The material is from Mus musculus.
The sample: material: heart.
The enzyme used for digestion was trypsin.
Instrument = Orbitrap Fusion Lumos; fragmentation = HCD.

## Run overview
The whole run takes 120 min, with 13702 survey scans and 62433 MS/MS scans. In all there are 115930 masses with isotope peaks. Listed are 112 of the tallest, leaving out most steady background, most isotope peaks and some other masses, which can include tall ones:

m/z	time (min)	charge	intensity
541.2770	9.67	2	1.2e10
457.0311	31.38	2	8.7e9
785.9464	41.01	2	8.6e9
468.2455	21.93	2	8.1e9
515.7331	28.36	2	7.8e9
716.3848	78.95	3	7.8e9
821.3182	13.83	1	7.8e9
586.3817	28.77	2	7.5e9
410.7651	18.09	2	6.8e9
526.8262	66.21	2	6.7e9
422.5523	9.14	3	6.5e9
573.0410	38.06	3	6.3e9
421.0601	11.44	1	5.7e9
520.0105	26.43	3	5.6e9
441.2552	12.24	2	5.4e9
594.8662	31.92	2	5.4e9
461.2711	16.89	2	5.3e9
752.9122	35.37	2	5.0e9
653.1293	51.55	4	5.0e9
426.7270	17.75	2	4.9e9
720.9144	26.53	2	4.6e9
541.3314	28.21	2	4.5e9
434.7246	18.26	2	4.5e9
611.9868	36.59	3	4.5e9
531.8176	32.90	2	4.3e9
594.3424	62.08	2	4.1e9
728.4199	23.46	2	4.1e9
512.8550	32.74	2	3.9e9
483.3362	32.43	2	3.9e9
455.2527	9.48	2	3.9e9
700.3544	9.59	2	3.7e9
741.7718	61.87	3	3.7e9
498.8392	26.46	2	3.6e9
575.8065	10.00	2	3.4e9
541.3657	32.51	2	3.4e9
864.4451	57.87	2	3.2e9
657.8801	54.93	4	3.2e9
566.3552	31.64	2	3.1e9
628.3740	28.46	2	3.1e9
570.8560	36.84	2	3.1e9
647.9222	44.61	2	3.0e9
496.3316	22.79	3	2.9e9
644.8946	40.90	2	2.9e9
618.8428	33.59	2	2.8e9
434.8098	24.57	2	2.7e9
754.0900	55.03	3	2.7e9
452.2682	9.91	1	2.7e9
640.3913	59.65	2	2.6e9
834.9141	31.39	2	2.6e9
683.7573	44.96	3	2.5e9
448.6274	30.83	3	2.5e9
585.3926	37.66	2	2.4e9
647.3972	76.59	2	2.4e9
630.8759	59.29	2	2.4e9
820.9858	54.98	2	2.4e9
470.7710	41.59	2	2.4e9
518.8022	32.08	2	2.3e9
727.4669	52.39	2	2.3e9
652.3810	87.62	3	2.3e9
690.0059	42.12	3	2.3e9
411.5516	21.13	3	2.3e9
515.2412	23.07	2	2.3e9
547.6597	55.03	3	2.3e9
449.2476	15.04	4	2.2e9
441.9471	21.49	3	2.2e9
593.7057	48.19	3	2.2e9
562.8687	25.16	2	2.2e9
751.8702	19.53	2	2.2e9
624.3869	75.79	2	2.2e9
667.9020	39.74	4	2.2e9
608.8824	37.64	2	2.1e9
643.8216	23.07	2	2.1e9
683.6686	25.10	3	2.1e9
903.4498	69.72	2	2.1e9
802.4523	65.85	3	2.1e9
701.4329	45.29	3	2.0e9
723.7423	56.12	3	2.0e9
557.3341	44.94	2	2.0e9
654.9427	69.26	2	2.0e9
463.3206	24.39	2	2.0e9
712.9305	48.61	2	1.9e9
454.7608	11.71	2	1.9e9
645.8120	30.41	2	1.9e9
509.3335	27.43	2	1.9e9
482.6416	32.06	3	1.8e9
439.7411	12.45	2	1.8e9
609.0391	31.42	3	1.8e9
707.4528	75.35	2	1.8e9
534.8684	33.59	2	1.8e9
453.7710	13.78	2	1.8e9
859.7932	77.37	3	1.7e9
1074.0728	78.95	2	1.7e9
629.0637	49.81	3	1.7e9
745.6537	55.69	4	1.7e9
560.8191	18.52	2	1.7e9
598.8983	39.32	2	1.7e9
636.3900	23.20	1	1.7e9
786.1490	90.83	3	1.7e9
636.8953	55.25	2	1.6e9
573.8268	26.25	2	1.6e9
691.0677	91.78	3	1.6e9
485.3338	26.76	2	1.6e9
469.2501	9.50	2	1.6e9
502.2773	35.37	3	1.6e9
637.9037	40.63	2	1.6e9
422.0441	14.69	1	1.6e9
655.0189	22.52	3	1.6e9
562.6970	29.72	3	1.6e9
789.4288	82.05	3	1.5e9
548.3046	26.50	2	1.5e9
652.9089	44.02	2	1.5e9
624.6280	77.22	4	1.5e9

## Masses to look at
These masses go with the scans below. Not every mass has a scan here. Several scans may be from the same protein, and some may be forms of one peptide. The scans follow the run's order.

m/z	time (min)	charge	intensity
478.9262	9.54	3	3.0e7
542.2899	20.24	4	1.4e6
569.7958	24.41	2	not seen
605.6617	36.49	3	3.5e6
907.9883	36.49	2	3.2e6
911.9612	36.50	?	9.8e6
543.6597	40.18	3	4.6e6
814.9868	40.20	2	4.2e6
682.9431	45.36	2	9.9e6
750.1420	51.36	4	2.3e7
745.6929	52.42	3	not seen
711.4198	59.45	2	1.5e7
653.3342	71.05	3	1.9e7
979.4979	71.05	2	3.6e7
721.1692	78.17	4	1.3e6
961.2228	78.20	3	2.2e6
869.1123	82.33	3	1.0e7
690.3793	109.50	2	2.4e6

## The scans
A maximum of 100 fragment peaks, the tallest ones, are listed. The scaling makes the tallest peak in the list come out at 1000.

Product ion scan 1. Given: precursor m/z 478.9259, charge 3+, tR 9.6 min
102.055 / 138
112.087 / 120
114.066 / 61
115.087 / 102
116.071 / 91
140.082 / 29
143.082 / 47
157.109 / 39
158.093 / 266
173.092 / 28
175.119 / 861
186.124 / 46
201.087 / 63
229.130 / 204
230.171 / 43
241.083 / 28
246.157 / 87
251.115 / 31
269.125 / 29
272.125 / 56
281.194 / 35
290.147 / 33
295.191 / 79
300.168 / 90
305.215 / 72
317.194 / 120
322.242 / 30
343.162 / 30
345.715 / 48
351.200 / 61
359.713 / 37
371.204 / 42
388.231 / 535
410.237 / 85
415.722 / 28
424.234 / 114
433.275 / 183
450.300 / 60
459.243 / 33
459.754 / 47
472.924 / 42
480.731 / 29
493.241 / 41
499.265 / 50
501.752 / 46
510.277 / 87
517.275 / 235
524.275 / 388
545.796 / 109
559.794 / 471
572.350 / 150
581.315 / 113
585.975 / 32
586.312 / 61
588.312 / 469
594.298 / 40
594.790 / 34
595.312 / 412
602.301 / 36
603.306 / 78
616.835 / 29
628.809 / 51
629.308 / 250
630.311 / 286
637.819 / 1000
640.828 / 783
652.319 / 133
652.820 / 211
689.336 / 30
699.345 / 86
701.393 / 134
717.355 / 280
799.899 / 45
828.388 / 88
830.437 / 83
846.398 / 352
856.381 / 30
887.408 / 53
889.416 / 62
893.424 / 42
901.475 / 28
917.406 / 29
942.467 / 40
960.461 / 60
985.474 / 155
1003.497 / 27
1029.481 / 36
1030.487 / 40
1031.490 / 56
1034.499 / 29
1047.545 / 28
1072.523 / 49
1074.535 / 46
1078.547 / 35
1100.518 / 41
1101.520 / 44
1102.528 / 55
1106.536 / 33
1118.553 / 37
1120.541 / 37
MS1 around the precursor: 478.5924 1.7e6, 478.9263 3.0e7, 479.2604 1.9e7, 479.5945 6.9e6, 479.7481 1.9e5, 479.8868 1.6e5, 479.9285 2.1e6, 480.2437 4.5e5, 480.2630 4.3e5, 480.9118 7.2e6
Best hit: (tmtpro)-QREEAEAAAR
Probability: 0.99
Fragment annotation: 175.119 [y1], 388.231 [y4], 559.794 [b7 2+], 588.312 [y6], 595.312 [b8 2+], 524.275 [b6 2+], 846.398 [y8], 717.355 [y7], 158.093 [y1-NH3], 517.275 [y5], 229.130 [y2-NH3], 433.275 [b1], 985.474 [y9-NH3], 572.350 [b2-NH3], 102.055 [E immonium], 701.393 [b3-NH3], 317.194 [y3], 112.087 [R-NH3 immonium], 424.234 [b4 2+], 115.087 [int(AA-CO)], 300.168 [y3-NH3], 828.388 [y8-H2O], 246.157 [y2], 699.345 [y7-H2O], 830.437 [b4-NH3], 295.191 [b2 2+], 305.215 [whole tag], 201.087 [int(EA)], 351.200 [b3-NH3 2+], 586.312 [b8-H2O 2+], 272.125 [int(AEA)], 499.265 [y5-H2O], 459.754 [b5 2+], 143.082 [int(AA)], 501.752 [y9 2+], 371.204 [y4-NH3], 472.924 [precursor-H2O 3+], 493.241 [y9-NH3 2+], 157.109 [y1-H2O], 359.713 [b3 2+], 343.162 [int(AEAA)], 173.092 [int(EA-CO)], 415.722 [b4-NH3 2+], 901.475 [b5-NH3], 1047.545 [b6]

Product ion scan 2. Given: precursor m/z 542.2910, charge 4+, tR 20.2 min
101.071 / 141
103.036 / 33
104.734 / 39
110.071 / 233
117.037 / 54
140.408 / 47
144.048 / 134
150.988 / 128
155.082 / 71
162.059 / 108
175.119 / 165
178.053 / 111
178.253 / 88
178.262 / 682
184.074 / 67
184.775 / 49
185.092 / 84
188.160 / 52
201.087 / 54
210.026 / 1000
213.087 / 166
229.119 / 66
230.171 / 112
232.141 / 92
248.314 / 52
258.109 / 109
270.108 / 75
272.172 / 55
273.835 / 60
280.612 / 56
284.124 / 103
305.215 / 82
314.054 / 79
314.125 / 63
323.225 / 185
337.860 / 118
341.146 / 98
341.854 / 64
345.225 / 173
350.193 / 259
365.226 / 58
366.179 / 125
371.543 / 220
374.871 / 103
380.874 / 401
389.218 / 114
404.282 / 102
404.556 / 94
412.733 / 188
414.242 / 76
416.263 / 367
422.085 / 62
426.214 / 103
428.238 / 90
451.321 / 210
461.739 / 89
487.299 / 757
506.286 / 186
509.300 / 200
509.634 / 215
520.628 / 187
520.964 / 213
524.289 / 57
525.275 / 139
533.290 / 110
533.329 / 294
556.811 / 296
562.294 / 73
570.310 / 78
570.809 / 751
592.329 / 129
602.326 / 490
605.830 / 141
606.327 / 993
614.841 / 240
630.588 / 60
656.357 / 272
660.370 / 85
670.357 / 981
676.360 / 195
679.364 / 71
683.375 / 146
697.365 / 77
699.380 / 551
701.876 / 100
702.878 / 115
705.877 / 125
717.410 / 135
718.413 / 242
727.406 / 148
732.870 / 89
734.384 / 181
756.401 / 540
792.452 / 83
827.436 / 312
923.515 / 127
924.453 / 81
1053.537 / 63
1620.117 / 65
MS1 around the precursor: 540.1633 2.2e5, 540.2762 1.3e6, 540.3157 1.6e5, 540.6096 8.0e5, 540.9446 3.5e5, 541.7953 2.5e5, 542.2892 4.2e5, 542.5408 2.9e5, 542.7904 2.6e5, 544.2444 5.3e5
Best hit: (tmtpro)-LREHGNEAQAGPDAALGR
Probability: 0.99
Fragment annotation: 606.327 [b8 2+], 670.357 [b9 2+], 487.299 [y5], 570.809 [b7 2+], 699.380 [y7], 756.401 [y8], 602.326 [y6], 380.874 [b7 3+], 416.263 [y4], 827.436 [y9], 350.193 [y7 2+], 110.071 [H immonium], 506.286 [b6 2+], 734.384 [b11 2+], 345.225 [y3], 213.087 [int(PD)], 175.119 [y1], 101.071 [Q immonium], 705.877 [b10 2+], 337.860 [b6 3+], 258.109 [int(DAA)], 284.124 [int(PDA)], 341.146 [int(AGPD)], 404.556 [b8 3+], 232.141 [y2], 185.092 [int(PD-CO)], 305.215 [whole tag], 697.365 [b10-NH3 2+], 270.108 [int(GPD)], 562.294 [b7-NH3 2+], 155.082 [int(GP)], 201.087 [int(EA)]

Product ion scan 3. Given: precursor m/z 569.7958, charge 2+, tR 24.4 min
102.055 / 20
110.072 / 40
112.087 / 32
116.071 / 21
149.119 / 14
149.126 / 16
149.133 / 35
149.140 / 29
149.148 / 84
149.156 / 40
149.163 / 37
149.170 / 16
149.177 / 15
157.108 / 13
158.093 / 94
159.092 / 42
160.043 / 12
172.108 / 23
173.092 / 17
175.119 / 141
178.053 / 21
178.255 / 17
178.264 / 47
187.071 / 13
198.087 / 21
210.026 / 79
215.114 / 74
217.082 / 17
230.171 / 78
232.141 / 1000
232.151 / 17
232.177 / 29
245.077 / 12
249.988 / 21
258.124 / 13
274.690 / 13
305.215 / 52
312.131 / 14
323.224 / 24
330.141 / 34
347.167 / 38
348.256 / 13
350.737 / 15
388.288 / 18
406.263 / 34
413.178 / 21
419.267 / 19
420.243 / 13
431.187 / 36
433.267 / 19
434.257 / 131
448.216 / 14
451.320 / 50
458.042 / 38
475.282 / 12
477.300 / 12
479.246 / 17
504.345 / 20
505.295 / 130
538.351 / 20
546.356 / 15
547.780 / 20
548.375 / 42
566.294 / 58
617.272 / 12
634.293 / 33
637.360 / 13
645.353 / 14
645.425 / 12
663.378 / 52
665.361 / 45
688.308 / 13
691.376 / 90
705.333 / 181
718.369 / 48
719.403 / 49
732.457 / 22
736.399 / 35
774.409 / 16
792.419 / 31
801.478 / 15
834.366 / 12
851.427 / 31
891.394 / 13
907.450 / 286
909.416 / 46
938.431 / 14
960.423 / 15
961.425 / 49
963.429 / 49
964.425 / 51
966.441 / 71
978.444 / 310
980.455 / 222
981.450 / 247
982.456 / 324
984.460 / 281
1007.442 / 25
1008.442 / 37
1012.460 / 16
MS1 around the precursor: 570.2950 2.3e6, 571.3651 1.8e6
Best hit: (tmtpro)-EAWTDGR
Probability: 0.99
Fragment annotation: 232.141 [y2], 907.450 [b5], 705.333 [y6], 175.119 [y1], 434.257 [b1], 505.295 [b2], 158.093 [y1-NH3], 691.376 [b3], 215.114 [y2-NH3], 305.215 [whole tag], 663.378 [a3], 159.092 [W immonium], 347.167 [y3], 431.187 [y4-NH3], 406.263 [a1], 330.141 [y3-NH3], 634.293 [y5], 112.087 [R-NH3 immonium], 792.419 [b4], 102.055 [E immonium], 217.082 [int(TD)], 774.409 [b4-H2O], 448.216 [y4], 157.108 [y1-H2O], 258.124 [int(AW)], 688.308 [y6-NH3], 477.300 [a2], 617.272 [y5-NH3]

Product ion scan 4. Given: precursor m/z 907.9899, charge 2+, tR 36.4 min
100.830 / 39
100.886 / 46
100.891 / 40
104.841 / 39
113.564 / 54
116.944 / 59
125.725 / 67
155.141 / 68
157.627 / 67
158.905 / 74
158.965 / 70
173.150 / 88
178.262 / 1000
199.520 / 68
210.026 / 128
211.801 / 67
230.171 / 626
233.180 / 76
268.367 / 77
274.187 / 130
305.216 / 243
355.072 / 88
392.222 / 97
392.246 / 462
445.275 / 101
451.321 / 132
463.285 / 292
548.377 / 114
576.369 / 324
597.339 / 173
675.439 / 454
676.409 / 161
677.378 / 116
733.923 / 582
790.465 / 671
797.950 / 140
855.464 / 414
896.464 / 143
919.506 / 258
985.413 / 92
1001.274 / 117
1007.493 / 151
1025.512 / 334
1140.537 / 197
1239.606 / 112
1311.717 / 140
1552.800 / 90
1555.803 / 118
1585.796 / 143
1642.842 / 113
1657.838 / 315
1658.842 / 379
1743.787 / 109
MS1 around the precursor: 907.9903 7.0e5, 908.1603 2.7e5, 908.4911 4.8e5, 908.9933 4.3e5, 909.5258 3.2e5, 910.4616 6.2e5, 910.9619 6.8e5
Best hit: (tmtpro)-SALVDEK(tmtpro)DQDS
Probability: 0.99
Fragment annotation: 790.465 [b5], 733.923 [b8 2+], 392.246 [b1], 675.439 [b4], 855.464 [b10 2+], 1025.512 [y6], 576.369 [b3], 463.285 [b2], 919.506 [b6], 305.216 [whole tag], 1140.537 [y7], 676.409 [b7 2+], 1007.493 [y6-H2O], 896.464 [y5], 797.950 [b9 2+], 677.378 [int(DEK(tmtpro))], 548.377 [a3], 1239.606 [y8], 445.275 [b2-H2O]

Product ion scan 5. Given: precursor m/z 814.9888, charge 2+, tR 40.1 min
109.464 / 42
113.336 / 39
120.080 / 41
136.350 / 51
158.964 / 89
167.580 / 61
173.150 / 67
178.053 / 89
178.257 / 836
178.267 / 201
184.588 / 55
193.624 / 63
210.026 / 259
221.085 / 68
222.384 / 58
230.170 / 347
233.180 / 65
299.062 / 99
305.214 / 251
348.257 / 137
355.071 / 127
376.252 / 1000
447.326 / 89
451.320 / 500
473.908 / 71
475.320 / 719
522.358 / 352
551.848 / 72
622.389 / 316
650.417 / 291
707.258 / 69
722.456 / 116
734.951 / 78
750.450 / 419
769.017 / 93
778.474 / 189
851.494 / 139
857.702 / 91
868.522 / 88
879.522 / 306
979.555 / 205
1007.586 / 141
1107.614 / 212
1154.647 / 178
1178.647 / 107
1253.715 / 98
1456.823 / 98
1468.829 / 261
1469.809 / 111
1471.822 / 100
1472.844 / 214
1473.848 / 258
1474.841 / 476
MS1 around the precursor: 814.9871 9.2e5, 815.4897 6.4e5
Best hit: (tmtpro)-AVFQTQQAK(tmtpro)
Probability: 0.99
Fragment annotation: 376.252 [b1], 475.320 [b2], 451.320 [y1], 750.450 [b4], 522.358 [y2], 622.389 [b3], 879.522 [y5], 650.417 [y3], 305.214 [whole tag], 1107.614 [b7], 979.555 [b6], 778.474 [y4], 1154.647 [y7], 1007.586 [y6], 851.494 [b5], 348.257 [a1], 722.456 [a4], 1178.647 [b8], 1253.715 [y8], 447.326 [a2], 120.080 [F immonium]

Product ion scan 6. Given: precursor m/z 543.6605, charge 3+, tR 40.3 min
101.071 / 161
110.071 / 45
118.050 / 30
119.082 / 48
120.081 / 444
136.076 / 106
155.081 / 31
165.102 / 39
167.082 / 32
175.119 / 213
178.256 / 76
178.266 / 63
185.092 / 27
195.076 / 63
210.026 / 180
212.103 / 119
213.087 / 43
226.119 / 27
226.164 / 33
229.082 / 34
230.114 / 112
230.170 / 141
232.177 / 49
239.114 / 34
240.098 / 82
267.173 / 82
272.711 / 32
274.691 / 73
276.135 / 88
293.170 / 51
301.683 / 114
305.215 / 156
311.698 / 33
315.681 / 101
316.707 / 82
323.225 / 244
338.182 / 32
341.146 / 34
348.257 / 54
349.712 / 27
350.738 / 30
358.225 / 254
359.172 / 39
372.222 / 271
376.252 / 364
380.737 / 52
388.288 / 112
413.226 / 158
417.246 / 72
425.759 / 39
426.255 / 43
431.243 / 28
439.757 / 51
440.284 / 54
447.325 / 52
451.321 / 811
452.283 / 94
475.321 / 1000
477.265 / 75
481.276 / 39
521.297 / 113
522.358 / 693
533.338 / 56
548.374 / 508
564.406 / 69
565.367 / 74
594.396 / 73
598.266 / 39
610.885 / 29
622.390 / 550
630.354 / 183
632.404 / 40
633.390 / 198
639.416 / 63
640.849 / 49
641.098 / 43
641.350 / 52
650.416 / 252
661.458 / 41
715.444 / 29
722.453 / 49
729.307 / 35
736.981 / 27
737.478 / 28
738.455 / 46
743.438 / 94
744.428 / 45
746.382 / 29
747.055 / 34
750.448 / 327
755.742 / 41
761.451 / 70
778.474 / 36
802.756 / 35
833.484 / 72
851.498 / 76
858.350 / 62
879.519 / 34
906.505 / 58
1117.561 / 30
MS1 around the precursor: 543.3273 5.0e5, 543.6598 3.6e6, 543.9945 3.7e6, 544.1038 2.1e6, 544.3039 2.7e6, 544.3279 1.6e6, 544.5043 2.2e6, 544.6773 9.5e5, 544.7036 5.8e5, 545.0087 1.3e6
The same neutral mass as scan 5, in a different charge state and at about the same time. Shared peaks include scan 5's b3, b4, b5, y1, y2, y3, y4 and y5.
Best hit: (tmtpro)-AVFQTQQAK(tmtpro)
Probability: 0.99
Fragment annotation: 475.321 [b2], 451.321 [y1], 522.358 [y2], 622.390 [b3], 120.081 [F immonium], 376.252 [b1], 750.448 [b4], 650.416 [y3], 633.390 [y3-NH3], 101.071 [Q immonium], 305.215 [whole tag], 212.103 [int(QT-H2O)], 230.114 [int(QT)], 276.135 [int(FQ)], 851.498 [b5], 594.396 [a3], 833.484 [b5-H2O], 761.451 [y4-NH3], 348.257 [a1], 447.325 [a2], 722.453 [a4], 632.404 [y3-H2O], 778.474 [y4], 879.519 [y5], 226.164 [y1 2+]

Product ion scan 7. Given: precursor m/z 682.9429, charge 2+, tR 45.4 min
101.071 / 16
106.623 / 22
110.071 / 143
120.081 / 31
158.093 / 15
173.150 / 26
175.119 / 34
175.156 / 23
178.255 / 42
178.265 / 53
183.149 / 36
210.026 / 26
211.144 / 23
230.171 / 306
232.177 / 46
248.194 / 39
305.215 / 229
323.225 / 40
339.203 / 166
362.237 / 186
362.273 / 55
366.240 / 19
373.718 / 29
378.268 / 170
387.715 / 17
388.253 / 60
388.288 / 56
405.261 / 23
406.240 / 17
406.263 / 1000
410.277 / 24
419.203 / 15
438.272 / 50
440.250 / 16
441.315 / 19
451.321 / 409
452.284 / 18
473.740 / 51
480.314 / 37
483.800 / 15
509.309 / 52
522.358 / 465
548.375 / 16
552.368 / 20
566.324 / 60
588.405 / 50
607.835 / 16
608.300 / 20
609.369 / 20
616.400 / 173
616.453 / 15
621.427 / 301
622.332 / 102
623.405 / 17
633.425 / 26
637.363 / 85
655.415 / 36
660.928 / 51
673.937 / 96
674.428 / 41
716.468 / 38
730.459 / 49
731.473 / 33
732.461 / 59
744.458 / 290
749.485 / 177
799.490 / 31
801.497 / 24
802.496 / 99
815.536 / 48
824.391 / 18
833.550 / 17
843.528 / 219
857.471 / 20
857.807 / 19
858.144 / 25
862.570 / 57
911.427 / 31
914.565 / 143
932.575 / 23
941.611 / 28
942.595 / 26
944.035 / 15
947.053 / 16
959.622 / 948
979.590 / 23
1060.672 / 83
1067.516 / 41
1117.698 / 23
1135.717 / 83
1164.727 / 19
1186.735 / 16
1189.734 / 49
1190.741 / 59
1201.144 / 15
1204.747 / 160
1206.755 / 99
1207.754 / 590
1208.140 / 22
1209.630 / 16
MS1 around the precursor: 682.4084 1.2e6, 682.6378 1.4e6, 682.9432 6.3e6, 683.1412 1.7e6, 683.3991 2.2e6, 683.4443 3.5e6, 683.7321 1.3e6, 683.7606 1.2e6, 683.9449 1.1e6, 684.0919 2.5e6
Best hit: (tmtpro)-TPLQVAK(tmtpro)
Probability: 0.99
Fragment annotation: 406.263 [b1], 959.622 [y6], 522.358 [y2], 451.321 [y1], 621.427 [y3], 744.458 [b4], 305.215 [whole tag], 843.528 [b5], 749.485 [y4], 616.400 [b3], 378.268 [a1], 339.203 [int(PLQ)], 914.565 [b6], 673.937 [precursor-H2O 2+], 732.461 [y4-NH3], 862.570 [y5], 509.309 [int(PLQVA)], 438.272 [int(PLQV)], 588.405 [a3], 815.536 [a5], 674.428 [precursor-NH3 2+], 716.468 [a4], 480.314 [y6 2+], 183.149 [int(PL-CO)], 731.473 [y4-H2O], 942.595 [y6-NH3], 211.144 [int(PL)], 101.071 [Q immonium]

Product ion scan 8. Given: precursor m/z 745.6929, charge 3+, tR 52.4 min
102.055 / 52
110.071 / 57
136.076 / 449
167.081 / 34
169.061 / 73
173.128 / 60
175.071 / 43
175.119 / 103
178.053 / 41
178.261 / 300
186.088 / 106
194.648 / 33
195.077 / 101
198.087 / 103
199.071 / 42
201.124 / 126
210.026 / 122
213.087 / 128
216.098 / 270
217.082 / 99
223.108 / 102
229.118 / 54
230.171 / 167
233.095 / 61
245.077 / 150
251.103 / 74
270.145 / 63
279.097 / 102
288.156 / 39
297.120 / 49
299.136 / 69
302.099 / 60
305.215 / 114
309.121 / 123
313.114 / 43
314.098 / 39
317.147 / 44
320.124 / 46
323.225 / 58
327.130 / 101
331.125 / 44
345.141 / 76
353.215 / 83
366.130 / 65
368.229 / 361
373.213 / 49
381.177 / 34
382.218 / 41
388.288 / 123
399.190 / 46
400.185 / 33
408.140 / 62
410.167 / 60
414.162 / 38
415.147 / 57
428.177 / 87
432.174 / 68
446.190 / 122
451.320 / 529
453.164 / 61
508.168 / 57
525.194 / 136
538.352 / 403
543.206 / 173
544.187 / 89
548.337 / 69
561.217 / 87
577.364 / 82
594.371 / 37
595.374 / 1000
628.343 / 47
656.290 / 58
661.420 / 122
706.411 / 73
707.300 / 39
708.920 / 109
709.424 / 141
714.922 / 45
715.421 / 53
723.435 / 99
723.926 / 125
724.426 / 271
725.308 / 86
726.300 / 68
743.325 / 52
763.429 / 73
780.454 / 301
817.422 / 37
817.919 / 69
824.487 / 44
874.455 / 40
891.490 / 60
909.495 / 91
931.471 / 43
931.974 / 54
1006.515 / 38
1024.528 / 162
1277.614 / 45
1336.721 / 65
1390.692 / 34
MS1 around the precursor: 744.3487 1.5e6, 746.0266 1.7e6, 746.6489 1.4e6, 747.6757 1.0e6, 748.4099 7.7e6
Best hit: (ac)-STNTDLSLSSYDEGQGSK(tmtpro)
Probability: 0.99
Fragment annotation: 595.374 [y3], 451.320 [y1], 136.076 [Y immonium], 538.352 [y2], 780.454 [y5], 216.098 [int(TN)], 543.206 [b5-H2O], 1024.528 [y7], 245.077 [int(DE)], 213.087 [b2-H2O], 201.124 [int(LS)], 446.190 [b4], 305.215 [whole tag], 186.088 [int(GQ)], 198.087 [int(TN-H2O)], 279.097 [int(YD)], 223.108 [int(SY-CO)], 327.130 [b3-H2O], 217.082 [int(TD)], 723.435 [y4], 909.495 [y6], 544.187 [b5-NH3], 428.177 [b4-H2O], 561.217 [b5], 353.215 [y4-H2O 2+], 577.364 [y3-H2O], 345.141 [b3], 251.103 [int(SY)], 706.411 [y4-NH3], 763.429 [y5-NH3], 432.174 [int(TNTD)], 366.130 [int(SYD)], 270.145 [int(SLS-H2O)], 408.140 [int(YDE)], 453.164 [int(SSYD)], 233.095 [int(SY-H2O)], 173.128 [int(LS-CO)], 891.490 [y6-H2O], 302.099 [int(DEG)], 656.290 [b6-H2O], 229.118 [int(DL)], 102.055 [a1], 743.325 [b7-H2O], 317.147 [a3], 331.125 [int(NTD)], 175.071 [int(SS)], 313.114 [int(NTD-H2O)], 199.071 [int(TD-H2O)], 382.218 [y5-NH3 2+], 288.156 [int(SLS)], 1006.515 [y7-H2O]

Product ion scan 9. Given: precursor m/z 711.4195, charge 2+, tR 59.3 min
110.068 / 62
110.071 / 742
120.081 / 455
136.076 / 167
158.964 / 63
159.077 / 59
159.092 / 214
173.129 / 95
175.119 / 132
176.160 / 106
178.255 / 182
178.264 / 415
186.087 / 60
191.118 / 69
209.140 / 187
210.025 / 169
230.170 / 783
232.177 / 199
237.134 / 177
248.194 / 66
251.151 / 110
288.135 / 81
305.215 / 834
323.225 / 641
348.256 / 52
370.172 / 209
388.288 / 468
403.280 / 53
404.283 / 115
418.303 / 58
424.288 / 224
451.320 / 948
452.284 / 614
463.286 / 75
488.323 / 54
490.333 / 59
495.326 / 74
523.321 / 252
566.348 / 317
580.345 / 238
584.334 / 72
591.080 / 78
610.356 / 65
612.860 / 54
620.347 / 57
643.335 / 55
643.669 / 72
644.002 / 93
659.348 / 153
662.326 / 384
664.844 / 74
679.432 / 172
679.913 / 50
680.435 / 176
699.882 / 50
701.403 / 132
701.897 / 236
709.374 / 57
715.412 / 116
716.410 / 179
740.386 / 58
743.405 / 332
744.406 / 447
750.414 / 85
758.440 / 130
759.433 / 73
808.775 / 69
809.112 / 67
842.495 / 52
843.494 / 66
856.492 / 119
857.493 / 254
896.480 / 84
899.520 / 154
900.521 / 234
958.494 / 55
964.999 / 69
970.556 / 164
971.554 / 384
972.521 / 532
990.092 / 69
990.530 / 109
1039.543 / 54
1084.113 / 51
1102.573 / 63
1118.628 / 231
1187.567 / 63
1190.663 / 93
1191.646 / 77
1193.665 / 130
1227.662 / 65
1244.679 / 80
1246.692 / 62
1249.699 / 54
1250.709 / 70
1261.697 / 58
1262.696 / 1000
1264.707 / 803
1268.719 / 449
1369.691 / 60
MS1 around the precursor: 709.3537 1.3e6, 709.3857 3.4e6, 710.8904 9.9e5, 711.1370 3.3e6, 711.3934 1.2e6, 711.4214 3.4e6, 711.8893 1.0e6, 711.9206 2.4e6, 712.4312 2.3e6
Best hit: (tmtpro)-FAGYIDK(tmtpro)
Probability: 0.99
Fragment annotation: 451.320 [y1], 305.215 [whole tag], 452.284 [b1], 120.081 [F immonium], 743.405 [b4], 566.348 [y2], 523.321 [b2], 580.345 [b3], 424.288 [a1], 679.432 [y3], 136.076 [Y immonium], 970.556 [y6], 899.520 [y5], 856.492 [b5], 715.412 [a4], 495.326 [a2], 842.495 [y4]

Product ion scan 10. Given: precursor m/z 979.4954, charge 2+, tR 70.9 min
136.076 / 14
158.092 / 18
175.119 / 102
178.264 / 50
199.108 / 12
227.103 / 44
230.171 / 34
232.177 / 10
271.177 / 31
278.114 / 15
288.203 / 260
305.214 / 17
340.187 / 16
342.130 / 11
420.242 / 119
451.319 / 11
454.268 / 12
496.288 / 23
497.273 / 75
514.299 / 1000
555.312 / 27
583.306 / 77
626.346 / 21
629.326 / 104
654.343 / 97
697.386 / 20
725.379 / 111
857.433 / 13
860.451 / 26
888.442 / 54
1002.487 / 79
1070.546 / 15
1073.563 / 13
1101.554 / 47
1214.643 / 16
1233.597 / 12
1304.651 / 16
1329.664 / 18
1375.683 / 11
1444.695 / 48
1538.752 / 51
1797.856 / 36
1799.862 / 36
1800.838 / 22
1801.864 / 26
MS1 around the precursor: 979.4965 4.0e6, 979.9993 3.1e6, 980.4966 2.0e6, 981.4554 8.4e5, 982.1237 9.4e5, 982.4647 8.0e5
Best hit: (tmtpro)-DYAAYNVLDDPELR
Probability: 0.99
Fragment annotation: 514.299 [y4], 288.203 [y2], 420.242 [b1], 725.379 [b4], 629.326 [y5], 175.119 [y1], 654.343 [b3], 1002.487 [b6], 583.306 [b2], 497.273 [y4-NH3], 888.442 [b5], 1538.752 [y13], 1444.695 [b10], 1101.554 [b7], 227.103 [int(PE)], 271.177 [y2-NH3], 555.312 [a2], 860.451 [a5], 496.288 [y4-H2O], 626.346 [a3], 697.386 [a4], 158.092 [y1-NH3], 1329.664 [b9], 305.214 [whole tag], 340.187 [int(PEL)], 1214.643 [b8], 1304.651 [y11], 278.114 [int(YN)], 1070.546 [y9], 136.076 [Y immonium], 857.433 [y7], 1073.563 [a7], 199.108 [int(PE-CO)], 342.130 [int(DPE)], 1375.683 [y12]

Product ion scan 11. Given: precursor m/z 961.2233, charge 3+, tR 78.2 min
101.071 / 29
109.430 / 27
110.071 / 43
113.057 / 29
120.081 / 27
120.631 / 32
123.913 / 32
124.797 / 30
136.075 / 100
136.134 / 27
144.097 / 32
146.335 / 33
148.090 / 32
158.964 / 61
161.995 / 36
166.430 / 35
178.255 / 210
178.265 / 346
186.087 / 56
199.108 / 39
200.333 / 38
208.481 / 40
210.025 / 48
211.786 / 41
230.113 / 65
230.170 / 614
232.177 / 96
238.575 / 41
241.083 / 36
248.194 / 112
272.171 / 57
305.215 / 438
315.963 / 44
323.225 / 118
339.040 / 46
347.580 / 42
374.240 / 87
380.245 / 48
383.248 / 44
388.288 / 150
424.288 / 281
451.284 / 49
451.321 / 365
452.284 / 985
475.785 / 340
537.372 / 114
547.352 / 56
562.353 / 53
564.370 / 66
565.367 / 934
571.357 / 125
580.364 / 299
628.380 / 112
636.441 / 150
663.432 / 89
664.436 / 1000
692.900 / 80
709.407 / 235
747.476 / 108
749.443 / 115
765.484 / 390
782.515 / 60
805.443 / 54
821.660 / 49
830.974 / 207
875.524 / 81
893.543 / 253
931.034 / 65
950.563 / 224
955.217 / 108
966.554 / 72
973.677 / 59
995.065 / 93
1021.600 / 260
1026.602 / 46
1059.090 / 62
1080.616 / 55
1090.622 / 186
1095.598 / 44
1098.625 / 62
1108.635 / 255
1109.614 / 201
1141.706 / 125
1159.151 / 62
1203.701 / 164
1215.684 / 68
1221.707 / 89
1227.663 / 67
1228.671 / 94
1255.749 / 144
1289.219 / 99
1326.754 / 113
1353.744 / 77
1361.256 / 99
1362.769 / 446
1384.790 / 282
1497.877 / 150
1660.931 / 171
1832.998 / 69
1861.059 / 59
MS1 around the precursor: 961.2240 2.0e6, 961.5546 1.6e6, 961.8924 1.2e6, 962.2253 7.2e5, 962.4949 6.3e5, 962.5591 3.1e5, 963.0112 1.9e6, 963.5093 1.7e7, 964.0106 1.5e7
Best hit: (tmtpro)-FLVTQGASIYIENK(tmtpro)EEK(tmtpro)
Probability: 0.99
Fragment annotation: 664.436 [b3], 452.284 [b1], 565.367 [b2], 305.215 [whole tag], 765.484 [b4], 451.321 [y1], 580.364 [y2], 1384.790 [b10], 424.288 [a1], 1021.600 [b7], 1108.635 [b8], 893.543 [b5], 709.407 [y3], 950.563 [b6], 830.974 [y8 2+], 1109.614 [y14 2+], 1090.622 [b8-H2O], 1660.931 [y8], 1203.701 [b9-H2O], 1497.877 [b11], 636.441 [a3], 1255.749 [y5], 571.357 [y4 2+], 1141.706 [y4], 749.443 [y7 2+], 537.372 [a2], 628.380 [y5 2+], 955.217 [precursor-H2O 3+], 747.476 [b4-H2O], 136.075 [Y immonium], 995.065 [y12 2+], 1221.707 [b9], 875.524 [b5-H2O], 692.900 [y6 2+], 966.554 [y11 2+], 1215.684 [y16 2+], 230.113 [int(TQ)], 931.034 [y10 2+], 1059.090 [y13 2+], 1159.151 [y15 2+], 1861.059 [y10], 547.352 [b2-H2O], 186.087 [int(QG)], 805.443 [int(ENK(tmtpro)E)], 562.353 [y2-H2O], 101.071 [Q immonium], 120.081 [F immonium]

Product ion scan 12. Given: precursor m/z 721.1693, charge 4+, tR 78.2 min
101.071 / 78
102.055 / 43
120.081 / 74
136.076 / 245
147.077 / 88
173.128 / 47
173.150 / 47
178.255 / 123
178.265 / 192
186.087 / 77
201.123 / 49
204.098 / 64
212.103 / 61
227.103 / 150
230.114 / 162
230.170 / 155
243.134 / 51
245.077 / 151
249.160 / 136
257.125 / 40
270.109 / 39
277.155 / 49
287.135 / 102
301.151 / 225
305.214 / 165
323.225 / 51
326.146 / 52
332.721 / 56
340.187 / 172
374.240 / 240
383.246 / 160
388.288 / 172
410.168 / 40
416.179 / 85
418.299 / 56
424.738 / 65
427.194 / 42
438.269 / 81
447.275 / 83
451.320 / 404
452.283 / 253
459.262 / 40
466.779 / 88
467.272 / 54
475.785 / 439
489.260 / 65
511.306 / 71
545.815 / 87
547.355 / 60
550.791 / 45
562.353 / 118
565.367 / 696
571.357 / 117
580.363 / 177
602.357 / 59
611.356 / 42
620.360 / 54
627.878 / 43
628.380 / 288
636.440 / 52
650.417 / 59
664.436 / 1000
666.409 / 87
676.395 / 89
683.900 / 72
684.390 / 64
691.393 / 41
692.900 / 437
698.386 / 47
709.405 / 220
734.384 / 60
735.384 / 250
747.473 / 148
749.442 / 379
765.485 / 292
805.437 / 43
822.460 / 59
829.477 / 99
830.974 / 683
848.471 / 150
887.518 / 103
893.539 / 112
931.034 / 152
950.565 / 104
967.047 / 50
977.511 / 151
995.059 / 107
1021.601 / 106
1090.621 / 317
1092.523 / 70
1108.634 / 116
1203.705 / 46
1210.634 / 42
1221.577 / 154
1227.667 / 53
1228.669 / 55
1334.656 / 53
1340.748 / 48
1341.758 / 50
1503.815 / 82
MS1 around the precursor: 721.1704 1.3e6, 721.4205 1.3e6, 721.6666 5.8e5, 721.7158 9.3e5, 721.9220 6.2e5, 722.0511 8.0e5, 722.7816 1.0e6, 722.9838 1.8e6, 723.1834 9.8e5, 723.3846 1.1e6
Same neutral mass as scan 11, in a different charge state and at about the same time. Shared peaks include scan 11's y3, y4 2+, y5 2+, y6 2+, y7 2+, y8 2+, y10 2+ and y12 2+.
Best hit: (tmtpro)-FLVTQGASIYIENK(tmtpro)EEK(tmtpro)
Probability: 0.99
Fragment annotation: 664.436 [b3], 565.367 [b2], 830.974 [y8 2+], 692.900 [y6 2+], 451.320 [y1], 749.442 [y7 2+], 1090.621 [b8-H2O], 765.485 [b4], 628.380 [y5 2+], 452.283 [b1], 136.076 [Y immonium], 709.405 [y3], 580.363 [y2], 305.214 [whole tag], 230.114 [int(TQ)], 931.034 [y10 2+], 747.473 [b4-H2O], 249.160 [int(IY-CO)], 562.353 [y2-H2O], 571.357 [y4 2+], 1108.634 [b8], 893.539 [b5], 995.059 [y12 2+], 1021.601 [b7], 950.565 [b6], 887.518 [y9 2+], 287.135 [int(TQG)], 676.395 [int(ENK(tmtpro))], 101.071 [Q immonium], 186.087 [int(QG)], 120.081 [F immonium], 683.900 [y6-H2O 2+], 684.390 [y6-NH3 2+], 212.103 [int(TQ-H2O)], 547.355 [b2-H2O], 822.460 [y8-NH3 2+], 636.440 [a3], 243.134 [int(IE)], 201.123 [int(VT)], 277.155 [int(IY)], 173.128 [int(VT-CO)], 1203.705 [b9-H2O], 102.055 [E immonium], 805.437 [int(ENK(tmtpro)E)], 691.393 [y3-H2O], 257.125 [int(QGA)]

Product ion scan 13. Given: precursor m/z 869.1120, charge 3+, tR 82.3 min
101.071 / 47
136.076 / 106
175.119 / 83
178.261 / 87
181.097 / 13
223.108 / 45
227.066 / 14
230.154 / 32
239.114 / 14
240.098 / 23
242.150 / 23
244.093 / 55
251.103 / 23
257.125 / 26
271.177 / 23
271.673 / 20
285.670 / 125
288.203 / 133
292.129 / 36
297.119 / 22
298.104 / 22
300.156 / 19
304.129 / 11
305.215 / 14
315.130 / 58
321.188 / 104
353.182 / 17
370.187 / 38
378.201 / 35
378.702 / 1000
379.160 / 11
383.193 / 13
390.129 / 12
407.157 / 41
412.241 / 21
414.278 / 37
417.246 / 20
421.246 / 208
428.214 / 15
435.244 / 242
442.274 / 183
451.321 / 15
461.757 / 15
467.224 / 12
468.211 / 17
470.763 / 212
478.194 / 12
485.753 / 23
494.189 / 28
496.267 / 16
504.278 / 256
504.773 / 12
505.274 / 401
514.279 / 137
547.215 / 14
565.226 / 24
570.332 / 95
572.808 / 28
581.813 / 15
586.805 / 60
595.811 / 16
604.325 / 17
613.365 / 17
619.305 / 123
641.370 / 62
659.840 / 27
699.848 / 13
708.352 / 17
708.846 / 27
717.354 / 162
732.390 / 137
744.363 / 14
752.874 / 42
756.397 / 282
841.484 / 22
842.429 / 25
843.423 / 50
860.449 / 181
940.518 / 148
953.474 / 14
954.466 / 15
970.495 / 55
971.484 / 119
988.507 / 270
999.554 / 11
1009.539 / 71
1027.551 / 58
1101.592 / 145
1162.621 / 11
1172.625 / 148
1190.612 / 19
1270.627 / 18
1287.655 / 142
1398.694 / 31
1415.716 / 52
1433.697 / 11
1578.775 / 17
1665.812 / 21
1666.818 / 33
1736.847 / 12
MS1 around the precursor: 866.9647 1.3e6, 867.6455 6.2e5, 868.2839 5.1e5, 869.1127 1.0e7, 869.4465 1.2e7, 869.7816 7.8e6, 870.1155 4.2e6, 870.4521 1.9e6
Best hit: (tmtpro)-HQADIASYQDAIQQLDSELR
Probability: 0.99
Fragment annotation: 378.702 [b4 2+], 505.274 [b7-H2O 2+], 756.397 [b4], 988.507 [y8], 504.278 [y4], 435.244 [b5 2+], 470.763 [b6 2+], 442.274 [b1], 860.449 [y7], 717.354 [b10 2+], 940.518 [b6], 1172.625 [y10], 1101.592 [y9], 1287.655 [y11], 514.279 [b7 2+], 732.390 [y6], 288.203 [y2], 285.670 [b2 2+], 619.305 [y5], 971.484 [y8-NH3], 136.076 [Y immonium], 321.188 [b3 2+], 570.332 [b2], 175.119 [y1], 1009.539 [b7-H2O], 641.370 [b3], 1027.551 [b7], 315.130 [int(QAD)], 970.495 [y8-H2O], 244.093 [int(QD)], 1415.716 [y12], 843.423 [y7-NH3], 101.071 [Q immonium], 223.108 [int(SY-CO)], 752.874 [b11 2+], 407.157 [int(YQD)], 370.187 [b4-NH3 2+], 414.278 [a1], 292.129 [int(YQ)], 1666.818 [y14 M+1], 1398.694 [y12-NH3], 494.189 [int(SYQD)], 708.846 [b10-NH3 2+], 659.840 [b9 2+], 257.125 [int(QQ)], 485.753 [y8-H2O 2+], 242.150 [int(IQ)], 251.103 [int(SY)], 271.177 [y2-NH3], 1665.812 [y14], 417.246 [y3], 300.156 [int(ADI)], 1190.612 [b8], 1270.627 [y11-NH3], 1578.775 [y13], 595.811 [b8 2+], 428.214 [int(QADI)], 461.757 [b6-H2O 2+], 744.363 [b11-NH3 2+], 305.215 [whole tag], 699.848 [y12-NH3 2+], 1736.847 [y15], 478.194 [int(YQDA)], 379.160 [int(SYQ)], 1433.697 [b10], 999.554 [a7], 1162.621 [a8]

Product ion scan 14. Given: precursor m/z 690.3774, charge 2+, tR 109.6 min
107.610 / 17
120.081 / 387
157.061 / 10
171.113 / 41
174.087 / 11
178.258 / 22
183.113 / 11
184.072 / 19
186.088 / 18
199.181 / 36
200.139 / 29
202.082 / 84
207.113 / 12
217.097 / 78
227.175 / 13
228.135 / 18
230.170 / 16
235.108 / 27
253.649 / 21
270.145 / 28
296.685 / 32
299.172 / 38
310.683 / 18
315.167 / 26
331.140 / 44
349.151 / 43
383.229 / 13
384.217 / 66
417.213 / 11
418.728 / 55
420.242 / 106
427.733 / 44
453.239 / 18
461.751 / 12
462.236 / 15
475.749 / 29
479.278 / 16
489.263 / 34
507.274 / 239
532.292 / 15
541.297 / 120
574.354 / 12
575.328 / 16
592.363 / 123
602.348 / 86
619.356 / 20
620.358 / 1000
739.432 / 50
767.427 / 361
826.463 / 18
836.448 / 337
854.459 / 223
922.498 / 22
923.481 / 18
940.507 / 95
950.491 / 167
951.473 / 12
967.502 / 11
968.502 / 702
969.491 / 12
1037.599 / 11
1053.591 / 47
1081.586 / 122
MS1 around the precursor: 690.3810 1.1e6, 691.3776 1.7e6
Best hit: unidentified

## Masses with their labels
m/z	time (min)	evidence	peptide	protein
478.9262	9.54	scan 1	(tmtpro)-QREEAEAAAR	Nefh
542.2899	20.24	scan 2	(tmtpro)-LREHGNEAQAGPDAALGR	Bpnt1
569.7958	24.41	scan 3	(tmtpro)-EAWTDGR	Gab1
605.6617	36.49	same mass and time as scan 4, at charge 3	(tmtpro)-SALVDEK(tmtpro)DQDS	Glrx5
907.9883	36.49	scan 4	(tmtpro)-SALVDEK(tmtpro)DQDS	Glrx5
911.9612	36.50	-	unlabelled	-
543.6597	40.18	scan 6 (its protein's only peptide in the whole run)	(tmtpro)-AVFQTQQAK(tmtpro)	Tomm40l (rests on one peptide)
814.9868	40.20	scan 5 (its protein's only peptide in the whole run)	(tmtpro)-AVFQTQQAK(tmtpro)	Tomm40l (rests on one peptide)
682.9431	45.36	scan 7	(tmtpro)-TPLQVAK(tmtpro)	Psmd10
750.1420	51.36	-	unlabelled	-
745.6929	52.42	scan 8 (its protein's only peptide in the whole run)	(ac)-STNTDLSLSSYDEGQGSK(tmtpro)	Higd1a (rests on one peptide)
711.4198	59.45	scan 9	(tmtpro)-FAGYIDK(tmtpro)	Nefh
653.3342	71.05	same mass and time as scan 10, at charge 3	(tmtpro)-DYAAYNVLDDPELR	Glrx5
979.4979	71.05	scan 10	(tmtpro)-DYAAYNVLDDPELR	Glrx5
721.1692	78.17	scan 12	(tmtpro)-FLVTQGASIYIENK(tmtpro)EEK(tmtpro)	Psmd10
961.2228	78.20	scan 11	(tmtpro)-FLVTQGASIYIENK(tmtpro)EEK(tmtpro)	Psmd10
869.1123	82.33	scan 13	(tmtpro)-HQADIASYQDAIQQLDSELR	Nefh
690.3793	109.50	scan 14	unlabelled	-

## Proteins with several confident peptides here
- Scans 1, 9 and 13: 3 peptides of Neurofilament heavy polypeptide (Nefh, P19246). These scans cover residues 106-112, 189-198 and 351-370 of its 1090 residues.
- Scans 4 and 10: 2 peptides of Glutaredoxin-related protein 5, mitochondrial (Glrx5, Q80Y14). These scans cover residues 80-93 and 141-151 of its 152 residues.
- Scans 7, 11 and 12: 2 peptides of 26S proteasome non-ATPase regulatory subunit 10 (Psmd10, Q9Z2X2). These scans cover residues 190-213 of its 231 residues.